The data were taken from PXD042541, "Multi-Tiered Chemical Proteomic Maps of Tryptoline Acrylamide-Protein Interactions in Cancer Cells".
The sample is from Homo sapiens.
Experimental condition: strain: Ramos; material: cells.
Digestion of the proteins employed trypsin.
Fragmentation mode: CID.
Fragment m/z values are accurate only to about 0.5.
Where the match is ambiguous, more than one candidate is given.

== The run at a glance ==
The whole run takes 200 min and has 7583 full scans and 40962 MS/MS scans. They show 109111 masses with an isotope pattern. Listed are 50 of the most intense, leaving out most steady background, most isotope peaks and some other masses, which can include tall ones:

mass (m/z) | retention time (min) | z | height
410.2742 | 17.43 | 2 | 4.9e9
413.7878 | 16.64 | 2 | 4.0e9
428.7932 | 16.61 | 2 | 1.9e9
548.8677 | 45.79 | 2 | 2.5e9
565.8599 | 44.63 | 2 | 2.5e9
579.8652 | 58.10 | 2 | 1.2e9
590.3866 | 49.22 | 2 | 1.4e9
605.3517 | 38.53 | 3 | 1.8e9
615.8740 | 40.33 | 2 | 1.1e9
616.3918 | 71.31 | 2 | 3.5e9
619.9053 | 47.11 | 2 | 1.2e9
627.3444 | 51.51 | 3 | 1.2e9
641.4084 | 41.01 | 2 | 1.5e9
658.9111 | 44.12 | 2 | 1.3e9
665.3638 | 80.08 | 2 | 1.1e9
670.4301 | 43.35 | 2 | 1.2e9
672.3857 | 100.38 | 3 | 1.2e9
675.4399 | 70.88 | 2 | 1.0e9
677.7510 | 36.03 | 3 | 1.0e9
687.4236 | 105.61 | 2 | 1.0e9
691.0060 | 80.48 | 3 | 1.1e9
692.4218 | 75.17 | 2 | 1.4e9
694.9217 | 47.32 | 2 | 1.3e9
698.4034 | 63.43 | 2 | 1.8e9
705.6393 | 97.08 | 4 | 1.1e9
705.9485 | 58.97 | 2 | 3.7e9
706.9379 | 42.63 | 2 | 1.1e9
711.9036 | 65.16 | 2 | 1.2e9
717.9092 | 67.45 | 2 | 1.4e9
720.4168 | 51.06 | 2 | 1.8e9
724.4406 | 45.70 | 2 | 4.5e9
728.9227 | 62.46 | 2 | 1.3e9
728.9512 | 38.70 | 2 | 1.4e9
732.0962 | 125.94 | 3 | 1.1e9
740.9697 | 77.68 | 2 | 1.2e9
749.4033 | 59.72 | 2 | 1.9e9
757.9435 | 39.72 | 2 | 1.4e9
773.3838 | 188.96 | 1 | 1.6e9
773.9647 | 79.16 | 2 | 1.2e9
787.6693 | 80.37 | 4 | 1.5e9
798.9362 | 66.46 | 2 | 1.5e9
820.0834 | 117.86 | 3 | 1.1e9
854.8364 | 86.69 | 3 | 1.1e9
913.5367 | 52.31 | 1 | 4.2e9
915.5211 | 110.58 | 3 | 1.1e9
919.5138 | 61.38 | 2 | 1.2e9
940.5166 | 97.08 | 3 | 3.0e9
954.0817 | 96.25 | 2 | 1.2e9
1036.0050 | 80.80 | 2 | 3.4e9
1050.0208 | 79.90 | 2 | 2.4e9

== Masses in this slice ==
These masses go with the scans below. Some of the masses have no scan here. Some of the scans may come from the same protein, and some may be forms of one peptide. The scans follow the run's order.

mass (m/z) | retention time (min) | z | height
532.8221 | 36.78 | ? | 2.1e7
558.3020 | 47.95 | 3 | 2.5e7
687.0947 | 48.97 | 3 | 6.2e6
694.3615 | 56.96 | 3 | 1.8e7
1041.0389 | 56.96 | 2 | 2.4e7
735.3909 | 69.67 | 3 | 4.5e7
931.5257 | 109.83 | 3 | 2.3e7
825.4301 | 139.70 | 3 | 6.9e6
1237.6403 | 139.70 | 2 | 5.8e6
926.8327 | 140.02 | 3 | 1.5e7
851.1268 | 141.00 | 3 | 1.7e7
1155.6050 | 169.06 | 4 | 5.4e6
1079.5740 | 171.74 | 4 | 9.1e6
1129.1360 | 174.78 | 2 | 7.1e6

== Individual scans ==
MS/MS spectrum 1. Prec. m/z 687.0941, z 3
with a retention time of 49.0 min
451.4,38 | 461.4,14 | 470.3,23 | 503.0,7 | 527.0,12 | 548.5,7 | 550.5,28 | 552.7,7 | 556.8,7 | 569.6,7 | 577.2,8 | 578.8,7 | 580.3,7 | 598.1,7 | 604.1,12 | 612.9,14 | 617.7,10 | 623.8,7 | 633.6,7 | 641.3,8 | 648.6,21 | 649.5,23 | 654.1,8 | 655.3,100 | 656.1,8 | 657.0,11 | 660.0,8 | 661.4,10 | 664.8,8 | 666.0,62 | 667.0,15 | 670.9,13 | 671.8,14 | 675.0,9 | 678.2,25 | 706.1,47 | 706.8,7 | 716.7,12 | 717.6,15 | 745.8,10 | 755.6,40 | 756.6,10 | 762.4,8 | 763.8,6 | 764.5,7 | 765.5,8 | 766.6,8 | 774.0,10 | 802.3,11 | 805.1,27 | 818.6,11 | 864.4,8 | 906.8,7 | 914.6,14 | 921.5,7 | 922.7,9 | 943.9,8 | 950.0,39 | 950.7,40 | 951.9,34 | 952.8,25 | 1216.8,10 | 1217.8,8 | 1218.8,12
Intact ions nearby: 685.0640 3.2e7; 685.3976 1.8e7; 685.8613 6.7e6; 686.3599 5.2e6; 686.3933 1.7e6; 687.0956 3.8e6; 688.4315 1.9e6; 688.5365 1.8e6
Assignments: 451.4: y1 | 550.5: y2 | 649.5: y3 | 764.5: y4 | 470.3: b3++ | 527.0: b4++ | 612.9: b6++ | 648.6: b7++ | 706.1: b8++ | 755.6: b9++ | 805.1: b10++ | 921.5: b3-H2O | 922.7: b3-NH3 | 604.1: b6-H2O++
Proposed sequence: (tmtpro)-SK(tmtpro)DLTAADVVK(tmtpro) [confident]
Protein: RalA-binding protein 1 (RALBP1, Q15311)

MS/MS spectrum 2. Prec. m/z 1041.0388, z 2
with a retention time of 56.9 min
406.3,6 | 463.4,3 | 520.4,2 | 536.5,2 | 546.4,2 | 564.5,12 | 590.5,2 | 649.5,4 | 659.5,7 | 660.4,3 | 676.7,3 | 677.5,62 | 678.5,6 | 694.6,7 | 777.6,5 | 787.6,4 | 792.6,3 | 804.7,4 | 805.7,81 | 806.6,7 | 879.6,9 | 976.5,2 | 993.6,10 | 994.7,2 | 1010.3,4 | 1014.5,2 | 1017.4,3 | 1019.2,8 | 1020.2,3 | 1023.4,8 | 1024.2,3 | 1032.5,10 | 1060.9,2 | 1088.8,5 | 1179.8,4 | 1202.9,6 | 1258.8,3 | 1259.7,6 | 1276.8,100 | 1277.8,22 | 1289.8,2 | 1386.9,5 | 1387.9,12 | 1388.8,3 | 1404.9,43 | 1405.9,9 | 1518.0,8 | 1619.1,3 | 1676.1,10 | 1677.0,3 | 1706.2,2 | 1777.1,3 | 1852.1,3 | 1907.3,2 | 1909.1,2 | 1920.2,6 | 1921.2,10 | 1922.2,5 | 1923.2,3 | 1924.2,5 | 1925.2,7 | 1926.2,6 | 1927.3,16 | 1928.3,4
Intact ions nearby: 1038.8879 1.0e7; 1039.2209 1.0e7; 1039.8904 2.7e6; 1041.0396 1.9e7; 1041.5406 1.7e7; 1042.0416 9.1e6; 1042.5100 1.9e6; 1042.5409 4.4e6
Assignments: 590.5: y5 | 792.6: y7 | 879.6: y8 | 993.6: y9 | 1179.8: y10 | 1276.8: y11 | 1518.0: y13 | 1619.1: y14 | 1676.1: y15 | 406.3: b1 | 463.4: b2 | 564.5: b3 | 805.7: b5 | 1088.8: b7 | 1202.9: b8 | 1289.8: b9 | 1706.2: b13 | 976.5: y9-NH3 | 1258.8: y11-H2O | 1259.7: y11-NH3 | 546.4: b3-H2O | 787.6: b5-H2O | 1387.9: b10-NH3 | 536.5: a3 | 649.5: a4 | 777.6: a5 | 1060.9: a7 | 677.5: y6 or b4 | 1404.9: y12 or b10 | 1032.5: precursor-H2O++ | 806.6: b5 13C | 994.7: y9 13C | 1277.8: y11 13C | 1388.8: b10-NH3 13C | 1677.0: y15 13C
Proposed sequence: (tmtpro)-TGTLQPWNSDSTLNSR [confident]
Protein: Rac GTPase-activating protein 1 (RACGAP1, Q9H0H5)

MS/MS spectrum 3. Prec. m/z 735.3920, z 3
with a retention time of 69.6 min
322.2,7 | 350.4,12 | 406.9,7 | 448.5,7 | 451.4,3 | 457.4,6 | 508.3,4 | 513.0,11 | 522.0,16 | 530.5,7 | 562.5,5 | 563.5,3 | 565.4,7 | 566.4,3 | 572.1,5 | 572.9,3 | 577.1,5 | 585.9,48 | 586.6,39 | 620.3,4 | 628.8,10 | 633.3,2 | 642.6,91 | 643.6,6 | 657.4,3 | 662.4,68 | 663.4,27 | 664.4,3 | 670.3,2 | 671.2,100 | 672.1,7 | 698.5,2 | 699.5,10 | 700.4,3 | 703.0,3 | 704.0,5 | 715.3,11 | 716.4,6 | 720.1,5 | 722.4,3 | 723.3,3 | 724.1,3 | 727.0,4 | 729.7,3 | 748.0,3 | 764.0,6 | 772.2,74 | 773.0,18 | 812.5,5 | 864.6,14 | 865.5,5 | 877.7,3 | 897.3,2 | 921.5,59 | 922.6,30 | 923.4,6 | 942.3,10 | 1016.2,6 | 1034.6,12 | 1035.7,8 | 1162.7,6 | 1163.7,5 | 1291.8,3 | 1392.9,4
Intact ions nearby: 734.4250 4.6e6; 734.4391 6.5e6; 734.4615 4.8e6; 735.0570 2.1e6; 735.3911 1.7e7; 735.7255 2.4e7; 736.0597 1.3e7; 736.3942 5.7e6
Assignments: 322.2: y2 | 451.4: y3 | 508.3: y4 | 565.4: y5 | 662.4: y6 | 864.6: y8 | 921.5: y9 | 1034.6: y10 | 1162.7: y11 | 1291.8: y12 | 1392.9: y13 | 562.5: b3 | 699.5: b4 | 350.4: b4++ | 812.5: b5 | 406.9: b5++ | 457.4: b6++ | 522.0: b7++ | 585.9: b8++ | 642.6: b9++ | 671.2: b10++ | 772.2: b12++ | 877.7: b15++ | 942.3: b16++ | 715.3: y7-H2O | 513.0: b7-H2O++ | 566.4: y5 13C | 663.4: y6 13C | 700.4: b4 13C | 865.5: y8 13C | 922.6: y9 13C | 1035.7: y10 13C | 1163.7: y11 13C
Proposed sequence: (tmtpro)-VSAHITEQLGMAPGGEFR [confident]
Protein: TraB domain-containing protein (TRABD, Q9H4I3)

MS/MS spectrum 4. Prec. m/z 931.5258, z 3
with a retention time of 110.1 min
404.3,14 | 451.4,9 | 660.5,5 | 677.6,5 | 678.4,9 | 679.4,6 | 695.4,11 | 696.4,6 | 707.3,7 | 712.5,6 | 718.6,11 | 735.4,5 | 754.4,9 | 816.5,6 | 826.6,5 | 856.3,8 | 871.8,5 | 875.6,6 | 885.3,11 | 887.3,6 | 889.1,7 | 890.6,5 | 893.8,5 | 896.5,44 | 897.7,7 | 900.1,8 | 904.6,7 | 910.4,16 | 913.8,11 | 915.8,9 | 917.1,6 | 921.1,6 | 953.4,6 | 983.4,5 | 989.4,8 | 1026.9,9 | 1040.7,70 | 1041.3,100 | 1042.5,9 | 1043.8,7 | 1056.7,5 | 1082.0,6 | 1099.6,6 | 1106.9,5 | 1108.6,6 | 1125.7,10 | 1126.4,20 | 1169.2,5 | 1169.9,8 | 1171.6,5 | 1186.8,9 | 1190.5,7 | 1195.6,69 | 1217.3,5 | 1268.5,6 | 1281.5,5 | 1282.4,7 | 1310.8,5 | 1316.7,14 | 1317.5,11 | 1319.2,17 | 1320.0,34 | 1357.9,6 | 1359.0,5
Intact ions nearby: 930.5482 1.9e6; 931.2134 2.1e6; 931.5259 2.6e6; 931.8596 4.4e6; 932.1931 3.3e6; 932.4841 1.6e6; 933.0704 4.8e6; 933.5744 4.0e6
Assignments: 816.5: y8 | 915.8: y9 | 1357.9: y13 | 1195.6: y19++ | 404.3: b1 | 718.6: b7++ | 875.6: b10++ | 1217.3: b16++ | 1125.7: y11-NH3 | 1359.0: y13 13C
Proposed sequence: (tmtpro)-VPEEEK(tmtpro)DTNVQVLMVLGAGR [confident]
Protein: Protein arginine N-methyltransferase 5 (PRMT5, O14744)

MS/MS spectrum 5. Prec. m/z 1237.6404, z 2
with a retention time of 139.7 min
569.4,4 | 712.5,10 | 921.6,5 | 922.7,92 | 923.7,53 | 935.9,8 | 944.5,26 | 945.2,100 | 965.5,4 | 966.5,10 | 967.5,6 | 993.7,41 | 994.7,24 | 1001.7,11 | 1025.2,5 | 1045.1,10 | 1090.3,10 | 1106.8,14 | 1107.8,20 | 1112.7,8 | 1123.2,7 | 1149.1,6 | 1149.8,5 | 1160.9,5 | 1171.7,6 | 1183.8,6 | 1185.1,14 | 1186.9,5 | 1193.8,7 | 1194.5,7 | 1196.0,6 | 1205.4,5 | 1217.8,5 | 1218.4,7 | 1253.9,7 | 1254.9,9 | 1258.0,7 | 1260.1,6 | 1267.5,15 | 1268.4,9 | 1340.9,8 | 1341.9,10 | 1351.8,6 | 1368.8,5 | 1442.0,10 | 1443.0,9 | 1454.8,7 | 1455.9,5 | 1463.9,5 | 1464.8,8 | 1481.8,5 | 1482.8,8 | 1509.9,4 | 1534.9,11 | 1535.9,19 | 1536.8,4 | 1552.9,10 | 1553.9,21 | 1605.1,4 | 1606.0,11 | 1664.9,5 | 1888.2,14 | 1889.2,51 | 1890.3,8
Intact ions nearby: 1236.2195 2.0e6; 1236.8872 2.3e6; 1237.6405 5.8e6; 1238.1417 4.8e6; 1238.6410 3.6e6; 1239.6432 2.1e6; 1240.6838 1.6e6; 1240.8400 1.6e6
Assignments: 712.5: y4 | 922.7: y6 | 993.7: y7 | 1106.8: y8 | 1253.9: y9 | 1340.9: y10 | 1442.0: y11 | 1605.1: y12 | 1888.2: y15 | 944.5: y15++ | 1368.8: b13 | 1481.8: b14 | 1552.9: b15 | 569.4: b6-H2O | 1463.9: b14-H2O | 1464.8: b14-NH3 | 1534.9: b15-H2O | 923.7: y6 13C | 994.7: y7 13C | 1443.0: y11 13C
Proposed sequence: DDGVSIPGEYTSFLAPISSSK(tmtpro) [probable]
Protein: Protein arginine N-methyltransferase 5 (PRMT5, O14744)

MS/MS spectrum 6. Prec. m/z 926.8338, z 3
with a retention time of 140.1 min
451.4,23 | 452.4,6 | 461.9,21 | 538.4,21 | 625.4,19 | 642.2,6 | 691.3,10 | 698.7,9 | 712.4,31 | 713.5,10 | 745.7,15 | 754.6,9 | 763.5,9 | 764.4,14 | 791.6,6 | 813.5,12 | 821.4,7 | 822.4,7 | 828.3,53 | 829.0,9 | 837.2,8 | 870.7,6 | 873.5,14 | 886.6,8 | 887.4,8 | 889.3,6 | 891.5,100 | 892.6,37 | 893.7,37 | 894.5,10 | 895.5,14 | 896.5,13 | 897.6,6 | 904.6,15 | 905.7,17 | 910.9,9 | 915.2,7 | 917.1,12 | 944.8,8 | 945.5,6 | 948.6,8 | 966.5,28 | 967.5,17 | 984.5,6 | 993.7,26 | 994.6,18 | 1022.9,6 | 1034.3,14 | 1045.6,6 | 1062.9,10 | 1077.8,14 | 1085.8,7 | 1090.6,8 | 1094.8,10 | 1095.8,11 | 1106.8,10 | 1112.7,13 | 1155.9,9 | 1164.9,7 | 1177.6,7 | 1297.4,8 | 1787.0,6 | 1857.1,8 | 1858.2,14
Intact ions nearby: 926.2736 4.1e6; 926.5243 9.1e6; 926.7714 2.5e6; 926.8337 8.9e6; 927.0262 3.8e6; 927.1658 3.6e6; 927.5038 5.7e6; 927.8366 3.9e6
Relative to scan 5, the neutral mass is about 304.21 Da heavier. Shared peaks include that scan's y4, y7, y8 and y15++.
Assignments: 451.4: y1 | 538.4: y2 | 625.4: y3 | 712.4: y4 | 461.9: y6++ | 993.7: y7 | 1106.8: y8 | 944.8: y15++ | 691.3: b4 | 891.5: b6 | 1045.6: b8 | 763.5: b12++ | 837.2: b13++ | 893.7: b14++ | 1034.3: b17++ | 1077.8: b18++ | 1164.9: b20++ | 904.6: y6-H2O | 873.5: b6-H2O | 754.6: b12-H2O++ | 828.3: b13-H2O++ | 452.4: y1 13C | 713.5: y4 13C | 892.6: b6 13C | 994.6: y7 13C
Proposed sequence: (tmtpro)-DDGVSIPGEYTSFLAPISSSK(tmtpro) [confident]
Protein: Protein arginine N-methyltransferase 5 (PRMT5, O14744)

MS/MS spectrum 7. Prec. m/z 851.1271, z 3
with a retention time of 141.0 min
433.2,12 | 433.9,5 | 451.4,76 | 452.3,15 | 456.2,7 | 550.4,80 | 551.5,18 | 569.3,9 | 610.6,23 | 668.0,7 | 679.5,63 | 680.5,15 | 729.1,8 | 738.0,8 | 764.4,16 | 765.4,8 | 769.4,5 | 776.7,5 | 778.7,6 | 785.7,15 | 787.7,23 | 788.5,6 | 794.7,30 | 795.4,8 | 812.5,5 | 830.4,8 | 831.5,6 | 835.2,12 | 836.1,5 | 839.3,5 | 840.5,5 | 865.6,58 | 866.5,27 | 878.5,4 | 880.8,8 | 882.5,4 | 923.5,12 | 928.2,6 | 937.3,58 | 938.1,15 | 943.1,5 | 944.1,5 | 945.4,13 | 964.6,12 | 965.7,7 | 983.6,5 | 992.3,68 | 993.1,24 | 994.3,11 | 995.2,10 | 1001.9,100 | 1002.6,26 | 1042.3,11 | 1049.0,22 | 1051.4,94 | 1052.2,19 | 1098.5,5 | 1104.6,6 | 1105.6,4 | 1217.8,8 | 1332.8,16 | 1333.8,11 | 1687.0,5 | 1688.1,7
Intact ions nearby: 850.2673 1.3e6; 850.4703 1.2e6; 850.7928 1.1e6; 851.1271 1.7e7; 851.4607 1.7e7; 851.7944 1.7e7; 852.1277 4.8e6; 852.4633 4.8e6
Assignments: 451.4: y1 | 550.4: y2 | 679.5: y3 | 865.6: y4 | 964.6: y5 | 610.6: y8++ | 668.0: y9++ | 992.3: y14++ | 1049.0: y15++ | 456.2: b5 | 569.3: b6 | 1217.8: b11 | 1332.8: b12 | 794.7: b15++ | 1687.0: b16 | 937.3: b17++ | 1001.9: b18++ | 1051.4: b19++ | 764.4: b8-NH3 | 785.7: b15-H2O++ | 835.2: b16-H2O++ | 928.2: b17-H2O++ | 1042.3: b19-H2O++ | 452.3: y1 13C | 551.5: y2 13C | 680.5: y3 13C | 765.4: b8-NH3 13C | 866.5: y4 13C | 965.7: y5 13C | 1333.8: b12 13C
Proposed sequence: IDGAVIPDHWLDPSAVWEVK(tmtpro) [confident]
Protein: DNA ligase 1 (LIG1, P18858)

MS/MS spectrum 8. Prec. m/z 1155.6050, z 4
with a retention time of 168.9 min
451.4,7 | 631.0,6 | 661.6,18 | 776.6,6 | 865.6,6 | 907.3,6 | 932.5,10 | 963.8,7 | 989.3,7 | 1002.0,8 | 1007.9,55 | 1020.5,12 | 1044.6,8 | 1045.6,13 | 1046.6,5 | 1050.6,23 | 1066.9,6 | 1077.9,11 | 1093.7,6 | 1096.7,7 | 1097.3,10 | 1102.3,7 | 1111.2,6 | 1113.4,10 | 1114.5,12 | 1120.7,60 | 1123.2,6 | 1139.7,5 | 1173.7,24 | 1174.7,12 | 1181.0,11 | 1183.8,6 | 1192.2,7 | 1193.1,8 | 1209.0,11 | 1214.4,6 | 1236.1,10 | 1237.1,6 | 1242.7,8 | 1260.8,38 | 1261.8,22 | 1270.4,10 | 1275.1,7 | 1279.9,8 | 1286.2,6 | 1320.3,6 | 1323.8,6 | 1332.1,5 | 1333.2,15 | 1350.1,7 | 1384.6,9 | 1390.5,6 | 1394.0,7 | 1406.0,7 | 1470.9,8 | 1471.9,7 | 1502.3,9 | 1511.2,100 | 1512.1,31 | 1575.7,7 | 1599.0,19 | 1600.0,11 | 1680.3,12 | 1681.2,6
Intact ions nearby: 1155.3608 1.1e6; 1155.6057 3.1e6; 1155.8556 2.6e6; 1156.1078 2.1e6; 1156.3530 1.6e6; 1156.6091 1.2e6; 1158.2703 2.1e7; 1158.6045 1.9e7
Assignments: 451.4: y1 | 661.6: y3 | 776.6: y4 | 1209.0: y5 | 989.3: y11++ | 1096.7: y13++ | 1333.2: y17++ | 1511.2: y20++ | 1007.9: y20+++ | 1575.7: y21++ | 1680.3: y23++ | 1120.7: y23+++ | 932.5: b5 | 1045.6: b6 | 1173.7: b7 | 1260.8: b8 | 1470.9: b10 | 1599.0: b11 | 1093.7: b16++ | 1242.7: b8-H2O | 1046.6: b6 13C | 1174.7: b7 13C | 1261.8: b8 13C | 1471.9: b10 13C | 1600.0: b11 13C
Proposed sequence: (tmtpro)-GYEDYLQSPLQPLM(ox)DN(deam)LESQTYEVFEK(tmtpro)DPIK(tmtpro) [possible]; or (tmtpro)-GYEDYLQSPLQPLM(ox)DNLESQTYEVFEK(tmtpro)DPIK(tmtpro) at M+1 [unlikely]; or (tmtpro)-GYEDYLQSPLQPLM(ox)DNLESQ(deam)TYEVFEK(tmtpro)DPIK(tmtpro) [unlikely]
Protein: Protein arginine N-methyltransferase 5 (PRMT5, O14744)

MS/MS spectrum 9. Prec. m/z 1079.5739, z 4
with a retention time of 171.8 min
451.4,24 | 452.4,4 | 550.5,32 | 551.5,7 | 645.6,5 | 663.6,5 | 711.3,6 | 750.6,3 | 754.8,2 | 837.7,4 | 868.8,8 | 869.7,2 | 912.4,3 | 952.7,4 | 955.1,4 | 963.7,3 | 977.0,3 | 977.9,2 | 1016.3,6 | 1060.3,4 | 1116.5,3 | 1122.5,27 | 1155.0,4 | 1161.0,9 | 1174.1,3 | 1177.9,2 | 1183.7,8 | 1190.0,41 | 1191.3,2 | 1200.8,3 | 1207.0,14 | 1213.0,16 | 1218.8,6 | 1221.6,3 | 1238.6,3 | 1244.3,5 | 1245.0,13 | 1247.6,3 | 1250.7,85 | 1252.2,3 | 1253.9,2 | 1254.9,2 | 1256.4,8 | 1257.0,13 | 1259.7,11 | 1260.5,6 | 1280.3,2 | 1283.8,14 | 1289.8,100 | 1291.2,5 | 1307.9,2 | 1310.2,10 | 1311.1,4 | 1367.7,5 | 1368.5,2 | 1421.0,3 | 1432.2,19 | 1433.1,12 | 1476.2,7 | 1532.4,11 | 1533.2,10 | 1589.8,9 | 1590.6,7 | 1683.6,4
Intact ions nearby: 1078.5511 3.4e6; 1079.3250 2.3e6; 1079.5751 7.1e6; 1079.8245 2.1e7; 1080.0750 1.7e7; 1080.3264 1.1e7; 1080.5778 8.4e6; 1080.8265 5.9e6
Assignments: 451.4: y1 | 550.5: y2 | 663.6: y3 | 750.6: y4 | 837.7: y5 | 952.7: y6 | 963.7: b6 | 1307.9: b10 | 868.8: b14++ | 1310.2: b19++ | 1432.2: b21++ | 1289.8: b10-H2O | 452.4: y1 13C | 551.5: y2 13C
Proposed sequence: (tmtpro)-LSTIDESGSILSDISFDK(tmtpro)TDESLDWDSSLVK(tmtpro) [confident]
Protein: Rac GTPase-activating protein 1 (RACGAP1, Q9H0H5)

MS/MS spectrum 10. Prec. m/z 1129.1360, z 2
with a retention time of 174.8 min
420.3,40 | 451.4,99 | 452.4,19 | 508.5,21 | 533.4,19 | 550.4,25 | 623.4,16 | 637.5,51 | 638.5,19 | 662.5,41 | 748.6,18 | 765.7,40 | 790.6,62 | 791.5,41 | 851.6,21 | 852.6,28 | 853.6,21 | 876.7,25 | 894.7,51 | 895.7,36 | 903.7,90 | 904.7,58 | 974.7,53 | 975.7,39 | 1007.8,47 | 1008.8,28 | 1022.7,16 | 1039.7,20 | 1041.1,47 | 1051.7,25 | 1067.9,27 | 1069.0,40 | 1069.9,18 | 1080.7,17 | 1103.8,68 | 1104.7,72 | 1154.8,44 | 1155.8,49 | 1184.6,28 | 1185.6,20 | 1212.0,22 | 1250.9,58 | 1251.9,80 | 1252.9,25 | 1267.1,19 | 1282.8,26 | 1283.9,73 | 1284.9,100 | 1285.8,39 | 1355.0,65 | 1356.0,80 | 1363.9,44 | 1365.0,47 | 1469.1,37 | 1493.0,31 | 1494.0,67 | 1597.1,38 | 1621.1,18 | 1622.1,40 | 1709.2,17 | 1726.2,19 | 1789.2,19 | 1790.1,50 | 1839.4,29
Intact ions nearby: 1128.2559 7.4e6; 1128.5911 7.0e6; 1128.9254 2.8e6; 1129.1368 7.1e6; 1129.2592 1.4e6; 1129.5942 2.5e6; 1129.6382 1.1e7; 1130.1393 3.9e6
Assignments: 451.4: y1 | 550.4: y2 | 637.5: y3 | 765.7: y4 | 894.7: y5 | 1007.8: y6 | 1154.8: y7 | 1283.9: y8 | 1355.0: y9 | 420.3: b1 | 533.4: b2 | 662.5: b3 | 790.6: b4 | 903.7: b5 | 974.7: b6 | 1103.8: b7 | 1250.9: b8 | 1363.9: b9 | 1493.0: b10 | 1621.1: b11 | 748.6: y4-NH3 | 876.7: y5-H2O | 1789.2: b13-H2O | 452.4: y1 13C | 638.5: y3 13C | 791.5: b4 13C | 895.7: y5 13C | 904.7: b5 13C | 975.7: b6 13C | 1008.8: y6 13C | 1365.0: b9 13C
Proposed sequence: (tmtpro)-DIEQIAEFLEQSVK(tmtpro) [confident]
Protein: DNA ligase 1 (LIG1, P18858)

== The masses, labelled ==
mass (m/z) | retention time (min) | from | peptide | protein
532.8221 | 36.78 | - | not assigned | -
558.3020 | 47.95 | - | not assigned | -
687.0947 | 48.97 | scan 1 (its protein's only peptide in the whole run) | (tmtpro)-SK(tmtpro)DLTAADVVK(tmtpro) | RALBP1 (rests on one peptide)
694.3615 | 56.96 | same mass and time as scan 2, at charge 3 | (tmtpro)-TGTLQPWNSDSTLNSR | RACGAP1
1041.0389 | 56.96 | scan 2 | (tmtpro)-TGTLQPWNSDSTLNSR | RACGAP1
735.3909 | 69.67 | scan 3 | (tmtpro)-VSAHITEQLGMAPGGEFR | TRABD
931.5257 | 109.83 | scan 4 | (tmtpro)-VPEEEK(tmtpro)DTNVQVLMVLGAGR | PRMT5
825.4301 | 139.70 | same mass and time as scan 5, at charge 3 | DDGVSIPGEYTSFLAPISSSK(tmtpro) | PRMT5
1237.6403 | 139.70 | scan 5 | DDGVSIPGEYTSFLAPISSSK(tmtpro) | PRMT5
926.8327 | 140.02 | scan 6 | (tmtpro)-DDGVSIPGEYTSFLAPISSSK(tmtpro) | PRMT5
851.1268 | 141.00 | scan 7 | IDGAVIPDHWLDPSAVWEVK(tmtpro) | LIG1
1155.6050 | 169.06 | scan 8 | (tmtpro)-GYEDYLQSPLQPLM(ox)DN(deam)LESQTYEVFEK(tmtpro)DPIK(tmtpro) (modification uncertain) | PRMT5
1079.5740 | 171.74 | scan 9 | (tmtpro)-LSTIDESGSILSDISFDK(tmtpro)TDESLDWDSSLVK(tmtpro) | RACGAP1
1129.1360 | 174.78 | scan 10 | (tmtpro)-DIEQIAEFLEQSVK(tmtpro) | LIG1

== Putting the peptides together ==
- Scans 2 and 9: 2 peptides of Rac GTPase-activating protein 1 (RACGAP1, Q9H0H5). These scans cover residues 143-173 and 249-264 of its 632 residues.
- Scans 4, 5, 6 and 8: 3 peptides of Protein arginine N-methyltransferase 5 (PRMT5, O14744). These scans cover residues 303-333, 349-368 and 459-479 of its 637 residues.
- Scans 7 and 10: 2 peptides of DNA ligase 1 (LIG1, P18858). These scans cover residues 703-716 and 826-845 of its 919 residues.